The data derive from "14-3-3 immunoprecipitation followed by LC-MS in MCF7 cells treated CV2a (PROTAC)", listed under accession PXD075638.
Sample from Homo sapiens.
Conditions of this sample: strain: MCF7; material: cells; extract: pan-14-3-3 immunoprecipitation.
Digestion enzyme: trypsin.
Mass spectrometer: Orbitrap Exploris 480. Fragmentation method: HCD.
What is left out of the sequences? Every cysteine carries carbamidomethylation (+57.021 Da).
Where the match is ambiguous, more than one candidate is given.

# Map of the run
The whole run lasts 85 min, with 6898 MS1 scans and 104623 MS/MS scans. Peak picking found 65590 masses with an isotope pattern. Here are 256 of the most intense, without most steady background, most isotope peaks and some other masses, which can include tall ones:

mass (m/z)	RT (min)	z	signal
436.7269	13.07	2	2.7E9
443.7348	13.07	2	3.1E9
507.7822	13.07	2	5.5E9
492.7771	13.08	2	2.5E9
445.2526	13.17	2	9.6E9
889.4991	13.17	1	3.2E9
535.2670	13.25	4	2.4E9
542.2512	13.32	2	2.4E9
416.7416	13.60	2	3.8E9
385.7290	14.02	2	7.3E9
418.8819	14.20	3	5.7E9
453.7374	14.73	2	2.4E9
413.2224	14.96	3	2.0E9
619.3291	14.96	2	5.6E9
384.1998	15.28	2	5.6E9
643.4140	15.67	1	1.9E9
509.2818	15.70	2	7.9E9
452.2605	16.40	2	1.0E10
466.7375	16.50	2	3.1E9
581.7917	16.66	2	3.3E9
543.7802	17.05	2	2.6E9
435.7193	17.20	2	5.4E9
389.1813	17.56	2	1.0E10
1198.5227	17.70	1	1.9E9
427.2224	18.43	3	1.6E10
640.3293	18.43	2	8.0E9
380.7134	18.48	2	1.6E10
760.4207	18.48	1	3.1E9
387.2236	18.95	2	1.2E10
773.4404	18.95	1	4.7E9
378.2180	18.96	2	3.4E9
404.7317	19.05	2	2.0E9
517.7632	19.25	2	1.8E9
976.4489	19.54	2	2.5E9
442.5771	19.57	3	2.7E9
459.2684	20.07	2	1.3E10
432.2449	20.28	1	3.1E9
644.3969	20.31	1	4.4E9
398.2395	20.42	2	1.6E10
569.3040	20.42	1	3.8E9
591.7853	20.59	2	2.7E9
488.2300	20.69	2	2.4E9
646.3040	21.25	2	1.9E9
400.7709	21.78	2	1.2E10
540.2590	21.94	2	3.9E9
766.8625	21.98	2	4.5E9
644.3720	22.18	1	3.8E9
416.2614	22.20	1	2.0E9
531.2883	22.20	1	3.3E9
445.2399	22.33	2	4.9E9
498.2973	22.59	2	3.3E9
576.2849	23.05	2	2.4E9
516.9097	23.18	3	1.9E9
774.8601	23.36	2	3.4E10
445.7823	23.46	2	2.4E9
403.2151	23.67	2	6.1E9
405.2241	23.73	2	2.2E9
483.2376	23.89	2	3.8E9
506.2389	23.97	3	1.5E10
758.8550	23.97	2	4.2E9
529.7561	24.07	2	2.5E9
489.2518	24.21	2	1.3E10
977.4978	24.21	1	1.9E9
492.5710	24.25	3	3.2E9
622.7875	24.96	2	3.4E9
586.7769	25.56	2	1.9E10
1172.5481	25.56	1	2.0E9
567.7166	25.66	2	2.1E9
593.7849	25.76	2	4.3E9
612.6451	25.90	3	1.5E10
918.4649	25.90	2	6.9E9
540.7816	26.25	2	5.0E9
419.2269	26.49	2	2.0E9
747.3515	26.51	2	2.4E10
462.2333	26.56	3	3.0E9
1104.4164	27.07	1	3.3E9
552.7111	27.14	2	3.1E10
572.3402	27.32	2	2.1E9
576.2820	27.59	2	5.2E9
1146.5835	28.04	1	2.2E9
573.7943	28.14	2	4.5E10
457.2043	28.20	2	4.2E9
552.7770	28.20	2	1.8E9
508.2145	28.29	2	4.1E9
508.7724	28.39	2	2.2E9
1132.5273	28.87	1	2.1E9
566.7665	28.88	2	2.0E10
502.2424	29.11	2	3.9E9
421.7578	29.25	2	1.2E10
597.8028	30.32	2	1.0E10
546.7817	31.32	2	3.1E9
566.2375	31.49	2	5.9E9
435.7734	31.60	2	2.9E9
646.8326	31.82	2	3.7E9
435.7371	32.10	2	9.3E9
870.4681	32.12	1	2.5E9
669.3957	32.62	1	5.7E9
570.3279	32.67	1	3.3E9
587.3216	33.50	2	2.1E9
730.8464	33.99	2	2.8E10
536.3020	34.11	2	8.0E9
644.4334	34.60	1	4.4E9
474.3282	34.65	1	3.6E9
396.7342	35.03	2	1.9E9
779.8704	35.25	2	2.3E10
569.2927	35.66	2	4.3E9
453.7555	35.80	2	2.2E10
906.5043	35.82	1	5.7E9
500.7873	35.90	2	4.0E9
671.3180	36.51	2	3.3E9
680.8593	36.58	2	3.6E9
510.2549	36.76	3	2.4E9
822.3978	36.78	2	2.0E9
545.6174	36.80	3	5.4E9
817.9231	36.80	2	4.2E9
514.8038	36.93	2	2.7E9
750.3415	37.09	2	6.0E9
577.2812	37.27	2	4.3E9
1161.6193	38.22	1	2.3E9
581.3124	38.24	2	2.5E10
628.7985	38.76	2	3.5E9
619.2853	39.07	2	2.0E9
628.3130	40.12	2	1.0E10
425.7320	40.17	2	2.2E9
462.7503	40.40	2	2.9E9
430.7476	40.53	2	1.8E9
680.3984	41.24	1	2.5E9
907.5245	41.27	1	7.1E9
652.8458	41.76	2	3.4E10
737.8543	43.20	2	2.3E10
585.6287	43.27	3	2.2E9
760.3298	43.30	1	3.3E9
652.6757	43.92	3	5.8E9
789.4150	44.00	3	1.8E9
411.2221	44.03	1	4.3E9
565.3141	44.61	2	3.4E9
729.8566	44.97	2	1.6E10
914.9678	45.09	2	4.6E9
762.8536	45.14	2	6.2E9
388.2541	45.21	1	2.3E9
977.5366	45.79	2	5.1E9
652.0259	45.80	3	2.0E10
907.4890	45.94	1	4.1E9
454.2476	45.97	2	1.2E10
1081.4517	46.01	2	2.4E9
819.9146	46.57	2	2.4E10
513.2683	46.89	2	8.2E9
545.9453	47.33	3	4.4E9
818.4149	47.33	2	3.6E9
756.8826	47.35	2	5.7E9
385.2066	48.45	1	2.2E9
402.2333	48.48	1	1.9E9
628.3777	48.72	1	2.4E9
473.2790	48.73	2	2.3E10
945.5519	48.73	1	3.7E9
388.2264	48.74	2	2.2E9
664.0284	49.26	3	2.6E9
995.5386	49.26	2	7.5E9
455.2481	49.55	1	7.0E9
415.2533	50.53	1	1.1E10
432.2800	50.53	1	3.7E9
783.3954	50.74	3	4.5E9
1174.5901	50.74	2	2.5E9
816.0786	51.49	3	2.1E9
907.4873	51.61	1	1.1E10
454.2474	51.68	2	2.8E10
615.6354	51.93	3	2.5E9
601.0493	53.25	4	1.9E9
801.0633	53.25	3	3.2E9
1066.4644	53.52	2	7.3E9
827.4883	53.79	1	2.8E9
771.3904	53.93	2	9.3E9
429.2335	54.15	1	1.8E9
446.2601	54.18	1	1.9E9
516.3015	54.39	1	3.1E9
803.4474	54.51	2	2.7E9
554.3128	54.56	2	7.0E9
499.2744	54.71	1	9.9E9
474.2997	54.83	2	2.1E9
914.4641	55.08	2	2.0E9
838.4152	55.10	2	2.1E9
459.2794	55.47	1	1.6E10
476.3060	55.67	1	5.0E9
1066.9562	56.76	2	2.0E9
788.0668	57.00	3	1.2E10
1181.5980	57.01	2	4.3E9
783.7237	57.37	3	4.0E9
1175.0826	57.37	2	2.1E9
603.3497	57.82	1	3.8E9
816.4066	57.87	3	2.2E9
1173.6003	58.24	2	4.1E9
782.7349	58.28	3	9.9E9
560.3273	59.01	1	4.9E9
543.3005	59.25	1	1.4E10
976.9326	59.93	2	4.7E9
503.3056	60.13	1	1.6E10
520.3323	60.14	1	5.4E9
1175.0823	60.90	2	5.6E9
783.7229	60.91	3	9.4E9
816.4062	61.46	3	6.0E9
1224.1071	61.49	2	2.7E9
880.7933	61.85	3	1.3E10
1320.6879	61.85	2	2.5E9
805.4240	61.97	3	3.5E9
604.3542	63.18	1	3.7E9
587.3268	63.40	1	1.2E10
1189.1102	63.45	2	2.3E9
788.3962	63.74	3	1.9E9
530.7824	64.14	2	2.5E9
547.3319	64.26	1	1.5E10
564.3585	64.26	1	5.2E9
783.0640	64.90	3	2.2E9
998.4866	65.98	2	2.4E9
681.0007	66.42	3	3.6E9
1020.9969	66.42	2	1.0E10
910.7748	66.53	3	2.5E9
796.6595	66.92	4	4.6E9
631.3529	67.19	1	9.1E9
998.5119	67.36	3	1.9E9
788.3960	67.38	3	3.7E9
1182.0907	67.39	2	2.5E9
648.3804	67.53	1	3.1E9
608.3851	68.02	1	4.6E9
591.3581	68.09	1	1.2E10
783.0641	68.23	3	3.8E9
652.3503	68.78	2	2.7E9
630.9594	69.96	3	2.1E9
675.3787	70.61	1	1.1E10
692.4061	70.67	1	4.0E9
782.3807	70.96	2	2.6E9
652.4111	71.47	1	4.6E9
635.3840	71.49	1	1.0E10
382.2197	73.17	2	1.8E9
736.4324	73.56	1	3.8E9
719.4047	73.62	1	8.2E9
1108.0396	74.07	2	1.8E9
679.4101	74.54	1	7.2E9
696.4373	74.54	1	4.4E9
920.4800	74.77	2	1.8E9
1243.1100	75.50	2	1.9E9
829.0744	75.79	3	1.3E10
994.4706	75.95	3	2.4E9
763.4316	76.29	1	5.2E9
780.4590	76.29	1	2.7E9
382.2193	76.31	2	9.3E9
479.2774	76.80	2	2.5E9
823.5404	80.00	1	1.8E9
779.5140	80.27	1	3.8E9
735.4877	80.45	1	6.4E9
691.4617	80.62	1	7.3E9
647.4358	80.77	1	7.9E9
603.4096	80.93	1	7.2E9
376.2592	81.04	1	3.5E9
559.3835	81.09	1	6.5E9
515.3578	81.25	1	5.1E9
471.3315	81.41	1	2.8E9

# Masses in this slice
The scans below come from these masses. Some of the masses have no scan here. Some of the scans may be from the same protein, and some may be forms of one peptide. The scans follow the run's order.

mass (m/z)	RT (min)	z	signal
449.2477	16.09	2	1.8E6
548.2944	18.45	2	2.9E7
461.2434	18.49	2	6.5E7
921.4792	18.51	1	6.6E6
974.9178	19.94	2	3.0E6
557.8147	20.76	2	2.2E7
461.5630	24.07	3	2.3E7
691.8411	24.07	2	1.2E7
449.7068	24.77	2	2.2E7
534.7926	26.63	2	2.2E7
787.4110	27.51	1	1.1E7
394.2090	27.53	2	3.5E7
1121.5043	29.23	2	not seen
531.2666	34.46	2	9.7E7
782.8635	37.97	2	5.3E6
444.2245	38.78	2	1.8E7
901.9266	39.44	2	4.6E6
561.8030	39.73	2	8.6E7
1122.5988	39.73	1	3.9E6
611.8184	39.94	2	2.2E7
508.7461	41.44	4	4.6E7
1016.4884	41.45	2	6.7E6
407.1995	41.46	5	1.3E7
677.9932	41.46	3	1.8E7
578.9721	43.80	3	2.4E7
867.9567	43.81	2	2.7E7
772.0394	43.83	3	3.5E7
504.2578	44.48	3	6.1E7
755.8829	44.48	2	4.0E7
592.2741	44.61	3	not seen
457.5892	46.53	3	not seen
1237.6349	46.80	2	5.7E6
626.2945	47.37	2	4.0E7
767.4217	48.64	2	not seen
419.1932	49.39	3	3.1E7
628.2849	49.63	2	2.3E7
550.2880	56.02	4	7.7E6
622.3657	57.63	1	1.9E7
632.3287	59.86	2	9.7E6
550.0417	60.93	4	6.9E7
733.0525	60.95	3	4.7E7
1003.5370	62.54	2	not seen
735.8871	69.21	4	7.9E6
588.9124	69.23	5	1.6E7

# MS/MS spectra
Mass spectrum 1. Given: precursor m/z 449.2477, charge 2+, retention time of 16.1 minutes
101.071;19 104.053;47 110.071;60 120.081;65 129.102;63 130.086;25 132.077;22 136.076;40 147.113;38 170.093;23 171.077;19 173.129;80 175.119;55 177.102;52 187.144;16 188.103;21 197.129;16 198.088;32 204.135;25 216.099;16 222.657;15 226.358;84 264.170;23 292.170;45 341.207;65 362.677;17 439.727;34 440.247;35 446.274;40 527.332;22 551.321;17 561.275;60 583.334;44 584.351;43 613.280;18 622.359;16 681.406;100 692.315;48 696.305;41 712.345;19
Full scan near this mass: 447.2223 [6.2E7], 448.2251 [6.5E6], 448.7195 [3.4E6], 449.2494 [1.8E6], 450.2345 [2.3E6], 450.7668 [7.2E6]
Annotated peaks:
175.119: y1 +R
446.274: y4 +GTL
583.334: y5 +H
292.170: y5++
440.247: p-H2O++
110.071: imm(H)
Peptide call: GSGLHGTLR
Match confidence: uncertain, 60%
Other candidates: anything else (uncertain, 40%)

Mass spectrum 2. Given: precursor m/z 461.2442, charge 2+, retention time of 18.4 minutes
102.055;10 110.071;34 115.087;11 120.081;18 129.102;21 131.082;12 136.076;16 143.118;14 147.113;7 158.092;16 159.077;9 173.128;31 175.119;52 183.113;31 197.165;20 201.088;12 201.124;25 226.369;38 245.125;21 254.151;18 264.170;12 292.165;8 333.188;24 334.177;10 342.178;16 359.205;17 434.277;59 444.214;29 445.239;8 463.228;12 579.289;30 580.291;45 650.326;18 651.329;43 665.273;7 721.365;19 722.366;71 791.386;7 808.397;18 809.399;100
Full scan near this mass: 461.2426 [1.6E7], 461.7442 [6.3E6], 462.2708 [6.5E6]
Annotated peaks:
175.119: y1 +R
359.205: y3 +PS
579.289: y5 +GY
650.326: y6 +A
721.365: y7 +A
808.397: y8 +S
201.124: b2 +IS
158.092: y1-NH3
245.125: y2-NH3
342.178: y3-NH3
183.113: b2-H2O
254.151: b3-H2O
173.128: a2
136.076: imm(Y)
Peptide call: ISAAGYPSR
Match confidence: secure, 99%
Other candidates: none in contention

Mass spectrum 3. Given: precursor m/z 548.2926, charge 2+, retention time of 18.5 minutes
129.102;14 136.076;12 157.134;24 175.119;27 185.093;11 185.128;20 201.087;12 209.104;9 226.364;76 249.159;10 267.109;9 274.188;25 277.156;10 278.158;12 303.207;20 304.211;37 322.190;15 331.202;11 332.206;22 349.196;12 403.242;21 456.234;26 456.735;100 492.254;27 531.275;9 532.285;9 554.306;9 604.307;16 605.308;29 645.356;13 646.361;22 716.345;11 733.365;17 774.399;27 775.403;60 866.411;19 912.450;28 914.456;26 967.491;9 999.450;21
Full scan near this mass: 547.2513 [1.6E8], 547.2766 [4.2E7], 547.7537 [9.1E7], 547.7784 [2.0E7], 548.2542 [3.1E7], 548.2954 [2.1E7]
Annotated peaks:
175.119: y1 +R
274.188: y2 +V
645.356: y5 +ELE
774.399: y6 +E
456.234: y7++ +H
185.128: b2 +LA
322.190: b3 +H
157.134: a2
Peptide call: LAHEELEVR
Match confidence: secure, 99%
Other candidates: none in contention

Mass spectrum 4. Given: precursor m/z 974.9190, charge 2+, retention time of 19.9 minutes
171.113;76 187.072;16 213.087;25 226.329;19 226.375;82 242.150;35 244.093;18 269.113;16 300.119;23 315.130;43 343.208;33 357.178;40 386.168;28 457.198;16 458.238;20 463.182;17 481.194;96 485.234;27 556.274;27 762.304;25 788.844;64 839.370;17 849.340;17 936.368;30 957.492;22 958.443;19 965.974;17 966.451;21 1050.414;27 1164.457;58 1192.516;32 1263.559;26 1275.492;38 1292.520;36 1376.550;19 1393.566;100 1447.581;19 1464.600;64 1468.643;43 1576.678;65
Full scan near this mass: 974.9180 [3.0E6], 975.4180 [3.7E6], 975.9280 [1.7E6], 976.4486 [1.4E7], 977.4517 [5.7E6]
Annotated peaks:
269.113: y2 +SY
481.194: y4 +PD
762.304: y7 +HGS
849.340: y8 +S
936.368: y9 +S
1050.414: y10 +N
1164.457: y11 +N
1292.520: y12 +Q
1393.566: y13 +T
1464.600: y14 +A
171.113: b2 +AV
242.150: b3 +A
357.178: b4 +D
485.234: b5 +Q
556.274: b6 +A
1468.643: b15
463.182: y4-H2O
1275.492: y12-NH3
1447.581: y14-NH3
187.072: int. AD
213.087: int. PD
244.093: int. DQ
300.119: int. SPD
315.130: int. ADQ
386.168: int. ADQA
Peptide call: AVADQATQNNSSHGSPDSY
Match confidence: secure, 99%
Other candidates: none in contention

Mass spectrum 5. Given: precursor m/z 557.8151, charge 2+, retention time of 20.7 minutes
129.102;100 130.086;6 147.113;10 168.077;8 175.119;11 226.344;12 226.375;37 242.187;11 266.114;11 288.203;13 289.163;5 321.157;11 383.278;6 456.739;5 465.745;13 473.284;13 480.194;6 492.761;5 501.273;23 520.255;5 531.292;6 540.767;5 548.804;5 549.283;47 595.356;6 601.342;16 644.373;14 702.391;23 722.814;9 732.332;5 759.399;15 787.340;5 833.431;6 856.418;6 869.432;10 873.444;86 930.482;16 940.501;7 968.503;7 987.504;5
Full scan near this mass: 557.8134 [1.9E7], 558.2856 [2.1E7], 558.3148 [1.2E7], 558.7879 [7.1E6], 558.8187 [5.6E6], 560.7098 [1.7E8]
Annotated peaks:
175.119: y1 +R
288.203: y2 +L
531.292: y4 +NE
644.373: y5 +L
759.399: y6 +D
873.444: y7 +N
501.273: y8++ +K
242.187: b2 +LK
856.418: y7-NH3
492.761: y8-NH3++
548.804: p-H2O++
Peptide call: LKNDLNELR
Match confidence: secure, 99%
Other candidates: none in contention

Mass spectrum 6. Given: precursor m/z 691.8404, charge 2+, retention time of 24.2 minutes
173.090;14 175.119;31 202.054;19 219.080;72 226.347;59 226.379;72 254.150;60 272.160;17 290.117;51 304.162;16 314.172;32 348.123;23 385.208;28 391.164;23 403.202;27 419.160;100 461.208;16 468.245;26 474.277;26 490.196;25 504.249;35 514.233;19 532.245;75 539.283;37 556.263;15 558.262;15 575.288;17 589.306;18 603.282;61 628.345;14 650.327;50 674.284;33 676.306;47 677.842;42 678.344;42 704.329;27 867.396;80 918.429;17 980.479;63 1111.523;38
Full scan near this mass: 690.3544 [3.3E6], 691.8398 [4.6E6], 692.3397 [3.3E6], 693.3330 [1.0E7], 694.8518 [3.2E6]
Annotated peaks:
175.119: y1 +R
474.277: y4 +GNK
589.306: y5 +D
704.329: y6 +D
867.396: y7 +Y
980.479: y8 +L
1111.523: y9 +M
556.263: y9++
173.090: b2 +AT
272.160: b3 +V
403.202: b4 +M
254.150: b3-H2O
Peptide call: ATVMLYDDGNKR
Match confidence: secure, 99%
Other candidates: none in contention

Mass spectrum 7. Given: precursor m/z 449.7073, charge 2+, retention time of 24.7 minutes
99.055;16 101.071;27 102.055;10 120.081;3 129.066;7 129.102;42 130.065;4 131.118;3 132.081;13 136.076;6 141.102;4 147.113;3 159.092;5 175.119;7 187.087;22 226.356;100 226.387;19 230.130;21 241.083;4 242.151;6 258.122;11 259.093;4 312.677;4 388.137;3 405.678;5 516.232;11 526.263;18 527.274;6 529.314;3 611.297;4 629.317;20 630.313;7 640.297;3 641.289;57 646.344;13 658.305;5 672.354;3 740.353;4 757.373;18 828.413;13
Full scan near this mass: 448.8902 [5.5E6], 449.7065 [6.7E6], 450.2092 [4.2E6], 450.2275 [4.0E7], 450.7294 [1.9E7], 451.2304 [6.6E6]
Annotated peaks:
175.119: y1 +R
526.263: y4 +STY
641.289: y5 +D
258.122: b2 +AW
405.678: y6-NH3++
230.130: a2
136.076: imm(Y)
159.092: imm(W)
Peptide call: AWDSTYR
Match confidence: probable, 85%
Other candidates: anything else (outside chance, 15%)

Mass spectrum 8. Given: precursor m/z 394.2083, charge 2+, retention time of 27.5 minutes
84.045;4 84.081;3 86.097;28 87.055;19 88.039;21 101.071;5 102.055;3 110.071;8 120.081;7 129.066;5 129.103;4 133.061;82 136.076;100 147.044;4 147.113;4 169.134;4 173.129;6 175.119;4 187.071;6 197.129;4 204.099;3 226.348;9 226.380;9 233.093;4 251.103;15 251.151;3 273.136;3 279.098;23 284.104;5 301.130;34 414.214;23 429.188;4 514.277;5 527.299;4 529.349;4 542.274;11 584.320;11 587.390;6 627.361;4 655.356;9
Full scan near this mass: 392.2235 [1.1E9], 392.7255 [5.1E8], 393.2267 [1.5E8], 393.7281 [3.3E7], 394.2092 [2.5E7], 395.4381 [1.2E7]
Annotated peaks:
133.061: y1 +N
204.099: y2 +A
301.130: b2 +YH
414.214: b3 +I
527.299: b4 +I
584.320: b5 +G
655.356: b6 +A
187.071: y2-NH3
273.136: a2
627.361: a6
101.071: int. GA-CO
129.066: int. GA
251.151: int. HI
86.097: imm(L/I)
87.055: imm(N)
110.071: imm(H)
136.076: imm(Y)
Peptide call: YHIIGAN
Match confidence: probable, 95%
Other candidates: none in contention

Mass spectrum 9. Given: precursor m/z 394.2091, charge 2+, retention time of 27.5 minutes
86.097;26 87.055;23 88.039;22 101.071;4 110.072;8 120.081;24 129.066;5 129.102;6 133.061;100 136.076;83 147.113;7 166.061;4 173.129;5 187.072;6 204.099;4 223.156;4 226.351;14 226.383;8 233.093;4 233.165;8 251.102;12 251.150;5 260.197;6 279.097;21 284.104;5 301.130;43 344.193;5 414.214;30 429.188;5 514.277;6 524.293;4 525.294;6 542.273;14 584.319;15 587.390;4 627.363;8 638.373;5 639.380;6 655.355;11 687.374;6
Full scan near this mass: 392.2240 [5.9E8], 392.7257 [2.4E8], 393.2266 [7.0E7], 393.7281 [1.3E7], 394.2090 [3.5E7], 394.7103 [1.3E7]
The same precursor as scan 8 and at about the same time. The peaks in common include scan 8's b2, b3, b5, b6, y1 and y2.
Annotated peaks:
133.061: y1 +N
204.099: y2 +A
301.130: b2 +YH
414.214: b3 +I
584.319: b5 +IG
655.355: b6 +A
187.072: y2-NH3
627.363: a6
101.071: int. GA-CO
129.066: int. GA
223.156: int. HI-CO
251.150: int. HI
86.097: imm(L/I)
87.055: imm(N)
110.072: imm(H)
136.076: imm(Y)
Peptide call: YHIIGAN
Match confidence: probable, 85%
Other candidates: anything else (outside chance, 15%)

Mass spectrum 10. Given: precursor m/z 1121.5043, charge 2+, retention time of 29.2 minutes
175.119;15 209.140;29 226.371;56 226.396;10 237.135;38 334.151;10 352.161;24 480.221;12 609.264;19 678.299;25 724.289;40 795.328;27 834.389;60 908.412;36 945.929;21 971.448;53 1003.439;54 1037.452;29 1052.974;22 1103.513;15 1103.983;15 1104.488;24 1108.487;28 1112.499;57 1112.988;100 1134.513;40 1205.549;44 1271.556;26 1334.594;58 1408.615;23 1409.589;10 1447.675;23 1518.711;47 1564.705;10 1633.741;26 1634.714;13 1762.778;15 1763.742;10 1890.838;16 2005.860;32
Annotated peaks:
175.119: y1 +R
678.299: y5
834.389: y7 +GV
971.448: y8 +H
1134.513: y9 +Y
1205.549: y10 +A
1334.594: y11 +E
1447.675: y12 +I
1518.711: y13 +A
1633.741: y14 +D
1762.778: y15 +E
1890.838: y16 +Q
945.929: y16++
2005.860: y17 +D
1003.439: y17++
1052.974: y18++ +V
237.135: b2 +HV
352.161: b3 +D
480.221: b4 +Q
609.264: b5 +E
724.289: b6 +D
795.328: b7 +A
908.412: b8 +I
1037.452: b9 +E
1108.487: b10 +A
1271.556: b11 +Y
1408.615: b12 +H
1564.705: b14 +GV
334.151: b3-H2O
209.140: a2
1112.499: p-H2O++
1112.988: p-NH3++
Peptide call: HVDQEDAIEAYHGVCQTNR
Match confidence: secure, 99%
Other candidates: none in contention

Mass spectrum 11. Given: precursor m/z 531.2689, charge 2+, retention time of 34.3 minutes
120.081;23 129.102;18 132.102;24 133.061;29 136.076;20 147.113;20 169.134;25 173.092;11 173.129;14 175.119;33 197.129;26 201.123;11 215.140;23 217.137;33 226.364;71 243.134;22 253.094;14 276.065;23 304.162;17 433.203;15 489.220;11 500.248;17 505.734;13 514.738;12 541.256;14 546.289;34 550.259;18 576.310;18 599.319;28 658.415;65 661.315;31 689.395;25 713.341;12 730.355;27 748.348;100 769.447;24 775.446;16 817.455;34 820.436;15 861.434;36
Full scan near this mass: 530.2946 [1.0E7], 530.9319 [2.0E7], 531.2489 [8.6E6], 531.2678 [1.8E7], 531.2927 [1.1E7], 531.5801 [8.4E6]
Annotated peaks:
147.113: y1 +K
658.415: y6
276.065: b2 +DC
129.102: y1-H2O
769.447: y7-NH3
Peptide call: DCQPLSLTK
Match confidence: probable, 90%
Other candidates: none in contention
Probably mixed in: NKQEVMISDLEER, 3+, precursor 530.93. Ions: y1 175.119, y2 304.162, y3 433.203, b4 500.248, y4 546.289, b5 599.319, y5 661.315, b6 730.355, y6 748.348, y7 861.434

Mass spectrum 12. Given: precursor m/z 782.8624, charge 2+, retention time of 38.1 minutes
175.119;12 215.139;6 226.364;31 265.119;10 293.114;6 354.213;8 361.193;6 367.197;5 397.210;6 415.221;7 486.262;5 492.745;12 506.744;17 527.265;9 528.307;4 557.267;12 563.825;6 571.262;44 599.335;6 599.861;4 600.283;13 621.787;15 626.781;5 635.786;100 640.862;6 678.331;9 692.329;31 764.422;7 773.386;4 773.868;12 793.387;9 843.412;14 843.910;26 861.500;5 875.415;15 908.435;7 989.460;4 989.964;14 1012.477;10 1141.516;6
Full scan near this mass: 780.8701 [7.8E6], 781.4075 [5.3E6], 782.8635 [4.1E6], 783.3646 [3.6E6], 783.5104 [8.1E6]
Annotated peaks:
875.415: b8
1012.477: b9 +H
506.744: b9++
1141.516: b10 +E
571.262: b10++
635.786: b11++ +E
692.329: b12++ +L
626.781: b11-H2O++
773.868: p-H2O++
Peptide call: RPLGFGSCHEELY
Match confidence: favoured, 65%
Other candidates: anything else (outside chance, 35%)

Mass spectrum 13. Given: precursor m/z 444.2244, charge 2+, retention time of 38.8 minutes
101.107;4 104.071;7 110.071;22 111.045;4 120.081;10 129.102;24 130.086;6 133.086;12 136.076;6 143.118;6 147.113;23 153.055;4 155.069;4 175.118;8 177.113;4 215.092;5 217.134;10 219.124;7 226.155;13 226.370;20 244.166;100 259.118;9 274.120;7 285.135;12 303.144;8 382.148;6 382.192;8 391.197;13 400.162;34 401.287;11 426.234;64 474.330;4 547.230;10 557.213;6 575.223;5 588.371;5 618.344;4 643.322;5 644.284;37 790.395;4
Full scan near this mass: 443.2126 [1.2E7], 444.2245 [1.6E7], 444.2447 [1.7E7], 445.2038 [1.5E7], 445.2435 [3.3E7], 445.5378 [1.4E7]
Annotated peaks:
147.113: y1 +K
244.166: y2 +P
643.322: y5 +HFD
790.395: y6 +F
382.192: b3 +PFH
644.284: b5 +FD
129.102: y1-H2O
130.086: y1-NH3
226.155: y2-H2O
217.134: a2
285.135: int. FH
400.162: int. HFD
547.230: int. FHFD
101.107: imm(K)
110.071: imm(H)
120.081: imm(F)
Peptide call: PFHFDPK
Match confidence: secure, 98%
Other candidates: none in contention

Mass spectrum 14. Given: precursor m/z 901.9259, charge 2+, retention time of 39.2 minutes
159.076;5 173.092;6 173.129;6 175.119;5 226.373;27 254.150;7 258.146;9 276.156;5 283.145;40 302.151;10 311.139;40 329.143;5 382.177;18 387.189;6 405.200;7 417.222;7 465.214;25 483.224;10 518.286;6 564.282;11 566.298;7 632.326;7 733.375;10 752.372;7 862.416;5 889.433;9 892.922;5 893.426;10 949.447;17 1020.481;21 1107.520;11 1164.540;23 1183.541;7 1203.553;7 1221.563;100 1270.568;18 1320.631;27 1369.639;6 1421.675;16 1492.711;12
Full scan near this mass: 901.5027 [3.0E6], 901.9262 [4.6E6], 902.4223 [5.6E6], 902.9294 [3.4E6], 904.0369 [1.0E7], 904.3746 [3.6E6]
Annotated peaks:
276.156: y2 +EK
405.200: y3 +E
518.286: y4 +I
632.326: y5 +N
733.375: y6 +T
862.416: y7 +E
949.447: y8 +S
1020.481: y9 +A
1107.520: y10 +S
1164.540: y11 +G
1221.563: y12 +G
1320.631: y13 +V
1421.675: y14 +T
1492.711: y15 +A
311.139: b2 +YF
382.177: b3 +A
483.224: b4 +T
258.146: y2-H2O
387.189: y3-H2O
1203.553: y12-H2O
465.214: b4-H2O
564.282: b5-H2O
283.145: a2
892.922: p-H2O++
159.076: int. SA
173.092: int. AT
893.426: p-H2O++ iso1
Peptide call: YFATVGGSASETNIEEK
Match confidence: secure, 99%
Other candidates: none in contention

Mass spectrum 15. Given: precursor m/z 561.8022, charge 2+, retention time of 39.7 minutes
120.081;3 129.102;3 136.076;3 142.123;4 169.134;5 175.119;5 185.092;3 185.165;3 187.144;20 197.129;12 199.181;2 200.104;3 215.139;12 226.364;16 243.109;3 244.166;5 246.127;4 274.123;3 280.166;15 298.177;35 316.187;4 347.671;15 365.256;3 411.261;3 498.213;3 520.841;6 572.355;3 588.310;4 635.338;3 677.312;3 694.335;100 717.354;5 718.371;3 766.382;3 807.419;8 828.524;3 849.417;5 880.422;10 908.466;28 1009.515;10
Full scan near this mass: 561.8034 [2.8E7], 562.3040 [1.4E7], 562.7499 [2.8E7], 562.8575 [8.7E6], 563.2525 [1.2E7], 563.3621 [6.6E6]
Annotated peaks:
175.119: y1 +R
498.213: y3 +CY
694.335: y5 +PV
347.671: y5++
807.419: y6 +I
908.466: y7 +T
1009.515: y8 +T
215.139: b2 +IT
316.187: b3 +T
677.312: y5-NH3
197.129: b2-H2O
298.177: b3-H2O
411.261: b4-H2O
187.144: a2
136.076: imm(Y)
Peptide call: ITTIPVCYR
Match confidence: secure, 99%
Other candidates: none in contention

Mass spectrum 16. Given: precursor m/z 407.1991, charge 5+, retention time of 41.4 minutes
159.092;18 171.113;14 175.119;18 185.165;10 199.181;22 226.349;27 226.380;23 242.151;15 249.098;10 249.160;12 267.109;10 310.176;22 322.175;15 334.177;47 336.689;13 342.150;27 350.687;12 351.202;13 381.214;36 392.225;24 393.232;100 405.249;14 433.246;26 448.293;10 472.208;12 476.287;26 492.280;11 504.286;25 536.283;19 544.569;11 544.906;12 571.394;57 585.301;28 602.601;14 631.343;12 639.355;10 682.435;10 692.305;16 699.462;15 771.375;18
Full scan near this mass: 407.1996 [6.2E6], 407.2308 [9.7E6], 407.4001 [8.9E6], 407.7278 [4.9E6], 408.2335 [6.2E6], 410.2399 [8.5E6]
Annotated peaks:
175.119: y1 +R
472.208: y3 +CH
585.301: y4 +L
771.375: y5 +W
692.305: y10++
602.601: y14+++
199.181: a2
159.092: imm(W)
Peptide call: LLGVEHSQMEHWLCHR
Match confidence: probable, 90%
Other candidates: none in contention

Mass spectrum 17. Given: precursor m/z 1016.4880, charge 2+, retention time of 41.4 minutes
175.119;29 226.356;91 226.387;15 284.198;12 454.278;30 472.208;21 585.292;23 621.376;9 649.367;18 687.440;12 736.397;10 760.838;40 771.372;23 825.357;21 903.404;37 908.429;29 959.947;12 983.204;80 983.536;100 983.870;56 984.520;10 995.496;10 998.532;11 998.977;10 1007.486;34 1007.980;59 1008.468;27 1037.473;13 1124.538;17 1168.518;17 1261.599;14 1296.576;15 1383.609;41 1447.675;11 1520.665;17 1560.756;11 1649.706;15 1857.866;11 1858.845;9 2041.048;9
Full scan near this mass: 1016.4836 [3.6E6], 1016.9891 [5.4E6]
Same neutral mass as scan 16, at another charge and at about the same time. The peaks in common include that scan's y1, y3, y4 and y5.
Annotated peaks:
175.119: y1 +R
472.208: y3 +CH
585.292: y4 +L
771.372: y5 +W
908.429: y6 +H
1037.473: y7 +E
1168.518: y8 +M
1296.576: y9 +Q
1383.609: y10 +S
1520.665: y11 +H
760.838: y11++
1649.706: y12 +E
825.357: y12++
903.404: y14++ +GV
959.947: y15++ +L
284.198: b3 +LLG
649.367: b6 +VEH
736.397: b7 +S
995.496: b9 +QM
1124.538: b10 +E
1261.599: b11 +H
1447.675: b12 +W
1560.756: b13 +L
1857.866: b15 +CH
621.376: a6
1007.486: p-H2O++
1007.980: p-NH3++
Peptide call: LLGVEHSQMEHWLCHR
Match confidence: secure, 99%
Other candidates: none in contention

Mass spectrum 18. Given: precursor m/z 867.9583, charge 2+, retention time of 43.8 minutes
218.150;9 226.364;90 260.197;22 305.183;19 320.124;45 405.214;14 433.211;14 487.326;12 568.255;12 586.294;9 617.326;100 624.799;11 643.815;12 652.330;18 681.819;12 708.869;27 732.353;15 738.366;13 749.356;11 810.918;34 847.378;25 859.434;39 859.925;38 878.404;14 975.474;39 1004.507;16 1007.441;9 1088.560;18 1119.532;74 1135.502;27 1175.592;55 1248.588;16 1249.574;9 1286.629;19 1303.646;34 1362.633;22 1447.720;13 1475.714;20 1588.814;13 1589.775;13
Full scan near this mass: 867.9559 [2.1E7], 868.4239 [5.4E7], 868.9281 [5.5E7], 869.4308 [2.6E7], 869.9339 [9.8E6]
Annotated peaks:
260.197: y2 +LK
487.326: y4 +NI
586.294: b5
749.356: b6 +Y
878.404: b7 +E
1007.441: b8 +E
1135.502: b9 +Q
568.255: b9++
1248.588: b10 +I
624.799: b10++
1362.633: b11 +N
681.819: b11++
1475.714: b12 +I
738.366: b12++
1588.814: b13 +L
1447.720: y12-NH3
859.434: p-NH3++
Peptide call: NRDTVYEEQINILK
Match confidence: secure, 99%
Other candidates: none in contention

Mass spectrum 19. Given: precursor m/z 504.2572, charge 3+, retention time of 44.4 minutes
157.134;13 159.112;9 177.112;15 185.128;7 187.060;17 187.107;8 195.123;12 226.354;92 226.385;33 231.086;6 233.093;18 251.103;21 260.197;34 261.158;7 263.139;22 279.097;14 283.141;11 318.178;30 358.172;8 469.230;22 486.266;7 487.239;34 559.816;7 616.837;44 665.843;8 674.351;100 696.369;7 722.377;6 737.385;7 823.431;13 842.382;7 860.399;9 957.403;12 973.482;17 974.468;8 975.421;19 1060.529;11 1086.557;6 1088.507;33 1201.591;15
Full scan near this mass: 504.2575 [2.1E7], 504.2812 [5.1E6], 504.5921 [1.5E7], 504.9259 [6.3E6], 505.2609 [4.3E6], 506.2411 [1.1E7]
Annotated peaks:
260.197: y2 +IK
559.816: y9++
616.837: y10++ +N
674.351: y11++ +D
279.097: b2 +YD
665.843: y11-NH3++
251.103: a2
Peptide call: YDNLRDEMTIIK
Match confidence: probable, 90%
Other candidates: none in contention

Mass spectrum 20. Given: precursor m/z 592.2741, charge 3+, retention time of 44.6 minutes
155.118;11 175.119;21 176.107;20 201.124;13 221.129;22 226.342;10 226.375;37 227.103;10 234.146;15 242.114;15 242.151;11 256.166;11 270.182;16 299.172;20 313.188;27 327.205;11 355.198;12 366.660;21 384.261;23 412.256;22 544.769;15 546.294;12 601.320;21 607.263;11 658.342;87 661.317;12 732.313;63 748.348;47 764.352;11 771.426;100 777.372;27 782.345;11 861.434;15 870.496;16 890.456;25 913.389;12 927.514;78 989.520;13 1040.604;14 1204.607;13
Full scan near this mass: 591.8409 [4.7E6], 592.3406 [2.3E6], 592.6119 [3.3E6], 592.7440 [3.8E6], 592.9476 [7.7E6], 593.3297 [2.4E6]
Annotated peaks: none
Peptide call: unknown
Some peaks fit a peptide that may have been co-isolated: AALGVLGPEVEK, 2+, precursor 591.84. Ions: b3 256.166, b4 313.188, b5 412.256, y5 601.320, y6 658.342, y7 771.426, y8 870.496, y9 927.514, y10 1040.604

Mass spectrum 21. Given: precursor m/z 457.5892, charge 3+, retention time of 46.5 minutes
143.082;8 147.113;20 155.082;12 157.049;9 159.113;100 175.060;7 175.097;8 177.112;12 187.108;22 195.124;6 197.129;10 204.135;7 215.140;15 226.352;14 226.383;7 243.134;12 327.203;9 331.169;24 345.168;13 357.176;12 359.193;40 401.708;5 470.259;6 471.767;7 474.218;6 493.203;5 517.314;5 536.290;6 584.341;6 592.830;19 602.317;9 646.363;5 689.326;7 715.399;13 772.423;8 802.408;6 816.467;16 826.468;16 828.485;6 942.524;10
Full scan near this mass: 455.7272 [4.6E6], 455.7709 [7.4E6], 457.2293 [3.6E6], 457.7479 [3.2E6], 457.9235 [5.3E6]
Annotated peaks:
147.113: y1 +K
359.193: y3 +PD
474.218: y4 +D
602.317: y5 +K
715.399: y6 +I
828.485: y7 +L
942.524: y8 +N
471.767: y8++
536.290: y9++ +E
592.830: y10++ +L
187.108: b2 +SV
159.113: a2
215.140: int. LE-CO
243.134: int. LE
357.176: int. LEN
470.259: int. LENL
Peptide call: SVLENLIKDPDK
Match confidence: secure, 99%
Other candidates: none in contention

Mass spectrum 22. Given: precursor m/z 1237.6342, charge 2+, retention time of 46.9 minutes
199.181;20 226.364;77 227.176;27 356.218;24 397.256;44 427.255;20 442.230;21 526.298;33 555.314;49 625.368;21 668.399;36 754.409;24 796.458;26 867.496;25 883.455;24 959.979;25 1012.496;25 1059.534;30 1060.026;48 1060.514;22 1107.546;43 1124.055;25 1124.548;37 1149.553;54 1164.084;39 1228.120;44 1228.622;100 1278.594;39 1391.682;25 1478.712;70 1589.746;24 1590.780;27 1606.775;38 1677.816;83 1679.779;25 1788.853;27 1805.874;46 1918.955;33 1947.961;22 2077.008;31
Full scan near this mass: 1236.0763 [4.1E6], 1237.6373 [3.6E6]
Annotated peaks:
397.256: y3 +HLK
526.298: y4 +E
625.368: y5 +V
754.409: y6 +E
883.455: y7 +E
1012.496: y8 +E
1149.553: y9 +H
1278.594: y10 +E
1391.682: y11 +L
1478.712: y12 +S
1606.775: y13 +Q
1677.816: y14 +A
1805.874: y15 +Q
1918.955: y16 +L
959.979: y16++
1059.534: y18++ +AQ
1124.055: y19++ +E
227.176: b2 +LL
356.218: b3 +E
427.255: b4 +A
555.314: b5 +Q
668.399: b6 +L
796.458: b7 +Q
867.496: b8 +A
1947.961: b17
2077.008: b18 +E
1107.546: b19++ +H
1164.084: b20++ +L
1589.746: y13-NH3
1788.853: y15-NH3
199.181: a2
1228.120: p-H2O++
1228.622: p-NH3++
442.230: int. LEAQ
1124.548: y19++ iso1
Peptide call: LLEAQLQAQSLEHEEEVEHLK isolated at M+1
Match confidence: secure, 99%
Other candidates: none in contention

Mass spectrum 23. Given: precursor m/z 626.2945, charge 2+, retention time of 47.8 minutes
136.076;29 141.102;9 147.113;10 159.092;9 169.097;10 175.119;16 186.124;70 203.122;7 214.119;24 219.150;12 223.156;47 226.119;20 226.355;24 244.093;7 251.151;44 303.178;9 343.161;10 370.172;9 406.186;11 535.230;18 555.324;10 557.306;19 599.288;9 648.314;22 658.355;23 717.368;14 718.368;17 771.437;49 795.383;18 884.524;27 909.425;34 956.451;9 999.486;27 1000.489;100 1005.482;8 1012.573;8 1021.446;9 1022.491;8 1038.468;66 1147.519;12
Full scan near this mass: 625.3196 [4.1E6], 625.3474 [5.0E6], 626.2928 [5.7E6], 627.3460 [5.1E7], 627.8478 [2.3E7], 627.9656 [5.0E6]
Annotated peaks:
175.119: y1 +R
406.186: y3 +AC
535.230: y4 +E
648.314: y5 +L
795.383: y6 +F
909.425: y7 +N
1038.468: y8 +E
214.119: b2 +NV
343.161: b3 +E
1021.446: y8-NH3
186.124: a2
Peptide call: NVENFLEACR
Match confidence: secure, 99%
Other candidates: none in contention

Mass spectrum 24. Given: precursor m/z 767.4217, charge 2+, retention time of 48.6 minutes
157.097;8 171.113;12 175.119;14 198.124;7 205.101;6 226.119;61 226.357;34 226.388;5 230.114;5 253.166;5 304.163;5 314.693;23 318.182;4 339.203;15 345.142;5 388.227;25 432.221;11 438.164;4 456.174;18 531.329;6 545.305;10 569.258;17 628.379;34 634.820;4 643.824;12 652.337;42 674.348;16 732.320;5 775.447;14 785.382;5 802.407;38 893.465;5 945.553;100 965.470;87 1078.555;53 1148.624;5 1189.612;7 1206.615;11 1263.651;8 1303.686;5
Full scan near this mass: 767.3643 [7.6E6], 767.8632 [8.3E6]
Annotated peaks:
175.119: y1 +R
893.465: y7
1148.624: y10 +AAI
1263.651: y11 +D
253.166: b2-NH3
Peptide call: LRDAAIVIQCAFR isolated at M+1
Match confidence: favoured, 80%
Other candidates: anything else (outside chance, 20%)

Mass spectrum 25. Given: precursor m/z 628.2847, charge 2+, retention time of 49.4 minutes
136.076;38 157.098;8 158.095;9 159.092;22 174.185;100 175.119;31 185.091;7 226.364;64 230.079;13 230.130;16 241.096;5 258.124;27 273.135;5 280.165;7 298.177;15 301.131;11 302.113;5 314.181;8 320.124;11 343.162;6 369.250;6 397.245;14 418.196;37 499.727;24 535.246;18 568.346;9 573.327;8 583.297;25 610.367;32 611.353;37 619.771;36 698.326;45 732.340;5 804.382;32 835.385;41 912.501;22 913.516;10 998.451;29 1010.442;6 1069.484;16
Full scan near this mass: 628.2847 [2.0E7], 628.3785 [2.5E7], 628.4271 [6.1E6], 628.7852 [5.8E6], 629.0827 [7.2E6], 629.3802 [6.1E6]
Annotated peaks:
175.119: y1 +R
583.297: y4 +FFN
698.326: y5 +D
835.385: y6 +H
418.196: y6++
998.451: y7 +Y
499.727: y7++
1069.484: y8 +A
535.246: y8++
258.124: b2 +WA
158.095: y1-NH3
230.130: a2
619.771: p-NH3++
273.135: int. YH-CO
301.131: int. YH
136.076: imm(Y)
159.092: imm(W)
Peptide call: WAYHDFFNR
Match confidence: secure, 99%
Other candidates: none in contention

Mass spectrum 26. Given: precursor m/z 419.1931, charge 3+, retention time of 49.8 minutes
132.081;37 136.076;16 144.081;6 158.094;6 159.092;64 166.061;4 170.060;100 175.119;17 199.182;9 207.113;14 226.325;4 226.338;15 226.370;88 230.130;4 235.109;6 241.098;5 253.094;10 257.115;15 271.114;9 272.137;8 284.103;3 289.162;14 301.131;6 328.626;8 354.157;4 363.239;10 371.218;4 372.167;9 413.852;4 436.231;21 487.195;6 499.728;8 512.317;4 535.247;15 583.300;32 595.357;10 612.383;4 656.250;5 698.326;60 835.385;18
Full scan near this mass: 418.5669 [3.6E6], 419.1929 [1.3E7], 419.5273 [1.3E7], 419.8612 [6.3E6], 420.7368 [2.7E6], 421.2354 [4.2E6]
The same neutral mass as scan 25, in a different charge state and at about the same time. Shared peaks include scan 25's y1, y4, y5, y6, y7++ and y8++.
Annotated peaks:
175.119: y1 +R
289.162: y2 +N
436.231: y3 +F
583.300: y4 +F
698.326: y5 +D
835.385: y6 +H
499.728: y7++ +Y
535.247: y8++ +A
158.094: y1-NH3
272.137: y2-NH3
230.130: a2
207.113: int. AY-CO
235.109: int. AY
253.094: int. HD
301.131: int. YH
372.167: int. AYH
487.195: int. AYHD
136.076: imm(Y)
159.092: imm(W)
Peptide call: WAYHDFFNR
Match confidence: secure, 99%
Other candidates: none in contention

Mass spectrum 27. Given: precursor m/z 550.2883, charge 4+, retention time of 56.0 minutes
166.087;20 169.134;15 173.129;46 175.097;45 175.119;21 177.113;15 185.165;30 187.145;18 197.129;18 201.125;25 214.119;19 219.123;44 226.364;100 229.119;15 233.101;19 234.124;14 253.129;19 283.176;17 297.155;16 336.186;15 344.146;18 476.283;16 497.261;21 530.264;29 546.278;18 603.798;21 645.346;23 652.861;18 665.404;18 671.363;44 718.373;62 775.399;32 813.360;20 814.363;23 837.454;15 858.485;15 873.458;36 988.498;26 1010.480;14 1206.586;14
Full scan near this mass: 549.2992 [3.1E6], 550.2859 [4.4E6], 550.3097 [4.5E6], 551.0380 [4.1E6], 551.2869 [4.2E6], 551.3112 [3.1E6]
Annotated peaks:
175.119: y1 +R
671.363: y5
336.186: y5++
873.458: y7 +TT
530.264: y9++ +N[Deamidated]A
665.404: b6
Peptide call: TSLHLLMETLN[Deamidated]ATTPHYVR
Match confidence: favoured, 75%
Other candidates: anything else (outside chance, 25%)

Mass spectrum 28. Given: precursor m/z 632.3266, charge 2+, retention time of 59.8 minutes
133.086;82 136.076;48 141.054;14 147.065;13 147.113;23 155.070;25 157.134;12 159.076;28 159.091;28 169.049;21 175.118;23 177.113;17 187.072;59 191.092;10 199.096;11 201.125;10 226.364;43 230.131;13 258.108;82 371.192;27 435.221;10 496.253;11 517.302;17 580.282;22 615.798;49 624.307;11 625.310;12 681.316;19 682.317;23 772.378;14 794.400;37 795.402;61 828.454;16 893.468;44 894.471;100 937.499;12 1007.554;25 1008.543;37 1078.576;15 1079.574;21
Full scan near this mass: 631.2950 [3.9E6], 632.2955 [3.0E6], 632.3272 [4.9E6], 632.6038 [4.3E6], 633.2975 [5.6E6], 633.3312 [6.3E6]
Annotated peaks:
175.118: y1 +R
681.316: y5
794.400: y6 +I
893.468: y7 +V
187.072: b2 +DA
258.108: b3 +A
371.192: b4 +I
159.076: a2
Peptide call: DAAIVIQCAFR
Match confidence: probable, 90%
Other candidates: none in contention

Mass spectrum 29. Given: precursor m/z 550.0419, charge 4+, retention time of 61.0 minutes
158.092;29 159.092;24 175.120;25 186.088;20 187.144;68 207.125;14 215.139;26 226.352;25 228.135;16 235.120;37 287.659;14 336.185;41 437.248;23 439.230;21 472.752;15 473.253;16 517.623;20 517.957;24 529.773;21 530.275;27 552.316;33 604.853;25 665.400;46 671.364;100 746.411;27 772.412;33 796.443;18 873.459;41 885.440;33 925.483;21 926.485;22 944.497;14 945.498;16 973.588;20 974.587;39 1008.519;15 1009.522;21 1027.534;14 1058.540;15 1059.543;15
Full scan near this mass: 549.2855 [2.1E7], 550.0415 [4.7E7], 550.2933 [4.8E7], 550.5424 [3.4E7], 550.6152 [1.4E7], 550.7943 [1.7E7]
Annotated peaks:
175.120: y1 +R
437.248: y3 +YV
287.659: y4++ +H
671.364: y5 +P
336.185: y5++
772.412: y6 +T
873.459: y7 +T
944.497: y8 +A
472.752: y8++
1058.540: y9 +N
529.773: y9++
439.230: b4
552.316: b5 +L
665.400: b6 +L
796.443: b7 +M
925.483: b8 +E
158.092: y1-NH3
926.485: y8-H2O
1008.519: b9-H2O
186.088: int. NA
187.144: int. TL-CO
207.125: int. PH-CO
215.139: int. TL
228.135: int. LN
235.120: int. PH
473.253: y8++ iso1
530.275: y9++ iso1
945.498: y8 iso1
1059.543: y9 iso1
Peptide call: TSLHLLMETLNATTPHYVR
Match confidence: secure, 99%
Other candidates: none in contention

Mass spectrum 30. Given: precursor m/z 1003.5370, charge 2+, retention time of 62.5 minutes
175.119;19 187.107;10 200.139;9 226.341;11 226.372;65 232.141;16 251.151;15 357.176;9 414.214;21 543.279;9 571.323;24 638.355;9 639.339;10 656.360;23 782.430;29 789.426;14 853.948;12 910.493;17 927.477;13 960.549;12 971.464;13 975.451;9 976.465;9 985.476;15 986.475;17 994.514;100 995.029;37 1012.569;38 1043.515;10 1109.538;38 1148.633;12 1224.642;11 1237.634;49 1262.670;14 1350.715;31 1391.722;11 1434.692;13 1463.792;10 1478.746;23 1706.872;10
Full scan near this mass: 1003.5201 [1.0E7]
Relative to scan 21, this peptide measures about 635.31 Da heavier. Recurring here: scan 21's b2. Shifted by that mass: scan 21's y1 to 782.430 (y6 here), y3 to 994.514 (y8 here), y4 to 1109.538 (y9 here), y5 to 1237.634 (y10 here), y6 to 1350.715 (y11 here).
Annotated peaks:
175.119: y1 +R
232.141: y2 +G
782.430: y6
994.514: y8 +PD
1109.538: y9 +D
1237.634: y10 +K
1350.715: y11 +I
1463.792: y12 +L
789.426: y13++ +N
1706.872: y14 +E
853.948: y14++
910.493: y15++ +L
187.107: b2 +SV
543.279: b5 +LEN
656.360: b6 +L
1012.569: b9 +IKD
1224.642: b11 +PD
638.355: b6-H2O
639.339: b6-NH3
995.029: p-NH3++
357.176: int. LEN
Peptide call: SVLENLIKDPDKFQFGR
Match confidence: secure, 99%
Other candidates: none in contention

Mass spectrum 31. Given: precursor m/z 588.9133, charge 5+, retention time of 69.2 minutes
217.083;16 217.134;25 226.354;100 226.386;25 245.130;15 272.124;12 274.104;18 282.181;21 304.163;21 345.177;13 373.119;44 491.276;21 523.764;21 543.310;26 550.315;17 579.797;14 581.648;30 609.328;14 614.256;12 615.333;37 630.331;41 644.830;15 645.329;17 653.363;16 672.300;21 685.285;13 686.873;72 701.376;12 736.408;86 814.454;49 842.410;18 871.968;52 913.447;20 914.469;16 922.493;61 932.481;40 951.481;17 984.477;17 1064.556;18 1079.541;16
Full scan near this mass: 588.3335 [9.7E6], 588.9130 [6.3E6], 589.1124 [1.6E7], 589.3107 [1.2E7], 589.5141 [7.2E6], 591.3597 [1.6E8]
Annotated peaks:
550.315: y9++
630.331: y10++ +C
686.873: y11++ +L
736.408: y12++ +V
491.276: y12+++
814.454: y14++ +GV
543.310: y14+++
871.968: y15++ +D
581.648: y15+++
922.493: y16++ +T
615.333: y16+++
672.300: b6
842.410: b8 +LG
913.447: b9 +A
984.477: b10 +A
282.181: b3-H2O
217.083: int. TD
272.124: int. DGV
274.104: int. TDG
373.119: int. PCD
Peptide call: VSLPCDLGAALTDGVVLCHLANHVRPR
Match confidence: probable, 90%
Other candidates: none in contention

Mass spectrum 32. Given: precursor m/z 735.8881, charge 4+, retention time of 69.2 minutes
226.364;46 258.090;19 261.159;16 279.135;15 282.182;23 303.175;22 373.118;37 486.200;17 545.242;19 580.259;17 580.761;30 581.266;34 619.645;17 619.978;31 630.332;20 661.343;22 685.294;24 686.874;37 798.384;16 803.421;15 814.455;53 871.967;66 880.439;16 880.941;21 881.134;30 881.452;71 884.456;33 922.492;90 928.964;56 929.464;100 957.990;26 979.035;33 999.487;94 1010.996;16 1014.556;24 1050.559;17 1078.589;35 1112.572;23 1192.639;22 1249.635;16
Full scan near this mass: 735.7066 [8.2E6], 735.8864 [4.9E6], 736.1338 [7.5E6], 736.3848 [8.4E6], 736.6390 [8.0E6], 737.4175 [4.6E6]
The same neutral mass as scan 31, in a different charge state and at about the same time. Recurring here: that scan's y10++, y11++, y14++, y15++ and y16++.
Annotated peaks:
630.332: y10++
686.874: y11++ +L
814.455: y14++ +GVV
871.967: y15++ +D
922.492: y16++ +T
979.035: y17++ +L
1014.556: y18++ +A
1078.589: y20++ +GA
1192.639: y22++ +DL
282.182: b3-H2O
373.118: int. PCD
486.200: int. LPCD
Peptide call: VSLPCDLGAALTDGVVLCHLANHVRPR
Match confidence: probable, 90%
Other candidates: none in contention

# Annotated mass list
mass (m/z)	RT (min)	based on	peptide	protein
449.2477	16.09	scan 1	GSGLHGTLR (uncertain)	HECTD4, if the peptide is right
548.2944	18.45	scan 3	LAHEELEVR	MYO5B
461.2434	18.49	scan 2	ISAAGYPSR	MYO5B
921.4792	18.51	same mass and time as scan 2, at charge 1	ISAAGYPSR	MYO5B
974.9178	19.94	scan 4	AVADQATQNNSSHGSPDSY	MYO5B
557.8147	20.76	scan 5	LKNDLNELR	MYO5B
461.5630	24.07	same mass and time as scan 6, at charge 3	ATVMLYDDGNKR	VASP
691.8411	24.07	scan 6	ATVMLYDDGNKR	VASP
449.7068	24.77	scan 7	AWDSTYR	CDH1
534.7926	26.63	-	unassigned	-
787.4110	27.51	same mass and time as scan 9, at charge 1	YHIIGAN	MYO5B
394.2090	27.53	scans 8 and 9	YHIIGAN	MYO5B
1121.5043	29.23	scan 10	HVDQEDAIEAYHGVCQTNR	a variant or close relative of MYO5B
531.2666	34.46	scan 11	DCQPLSLTK	HECTD4
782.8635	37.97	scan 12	RPLGFGSCHEELY (uncertain)	LRCH3, if the peptide is right
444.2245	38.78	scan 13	PFHFDPK	MYO5B
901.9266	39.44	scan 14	YFATVGGSASETNIEEK	MYO5B
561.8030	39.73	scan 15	ITTIPVCYR	LRCH3
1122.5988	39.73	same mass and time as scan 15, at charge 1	ITTIPVCYR	LRCH3
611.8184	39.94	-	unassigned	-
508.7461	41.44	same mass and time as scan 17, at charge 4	LLGVEHSQMEHWLCHR	MYO5B
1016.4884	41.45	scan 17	LLGVEHSQMEHWLCHR	MYO5B
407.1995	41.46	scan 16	LLGVEHSQMEHWLCHR	MYO5B
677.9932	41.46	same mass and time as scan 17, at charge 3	LLGVEHSQMEHWLCHR	MYO5B
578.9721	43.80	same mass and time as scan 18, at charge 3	NRDTVYEEQINILK	MYO5B
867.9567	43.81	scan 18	NRDTVYEEQINILK	MYO5B
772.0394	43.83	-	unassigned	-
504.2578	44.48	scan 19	YDNLRDEMTIIK	MYO5B
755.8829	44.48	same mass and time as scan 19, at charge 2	YDNLRDEMTIIK	MYO5B
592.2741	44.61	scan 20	unassigned	-
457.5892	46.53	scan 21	SVLENLIKDPDK	MYO5B
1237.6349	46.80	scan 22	LLEAQLQAQSLEHEEEVEHLK isolated at M+1	MYO5B
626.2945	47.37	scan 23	NVENFLEACR	LRCH3 (or a close relative)
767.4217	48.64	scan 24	LRDAAIVIQCAFR isolated at M+1 (uncertain)	MYO5B, if the peptide is right
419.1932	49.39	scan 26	WAYHDFFNR	MYO5B
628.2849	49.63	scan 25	WAYHDFFNR	MYO5B
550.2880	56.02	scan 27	TSLHLLMETLN[Deamidated]ATTPHYVR (uncertain)	MYO5B, if the peptide is right
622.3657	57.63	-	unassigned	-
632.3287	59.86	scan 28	DAAIVIQCAFR	MYO5B
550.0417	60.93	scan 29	TSLHLLMETLNATTPHYVR	MYO5B
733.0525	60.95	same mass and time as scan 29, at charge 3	TSLHLLMETLNATTPHYVR	MYO5B
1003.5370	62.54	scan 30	SVLENLIKDPDKFQFGR	MYO5B
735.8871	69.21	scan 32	VSLPCDLGAALTDGVVLCHLANHVRPR	LRCH3
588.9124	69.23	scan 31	VSLPCDLGAALTDGVVLCHLANHVRPR	LRCH3

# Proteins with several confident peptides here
- Scans 2, 3, 4, 5, 8, 9, 10, 13, 14, 16, 17, 18, 19, 21, 22, 25, 26, 28, 29 and 30: 17 peptides of Unconventional myosin-Vb (MYO5B, Q9ULV0) or of its close relatives. Scans 24 and 27 may belong here too.
- Scans 15, 23, 31 and 32: 3 peptides of DISP complex protein LRCH3 (LRCH3, Q96II8). These scans cover residues 230-238, 672-698 and 721-730 of its 777 residues. 1 of the peptides could also come from a close relative. Scan 12 may belong here too.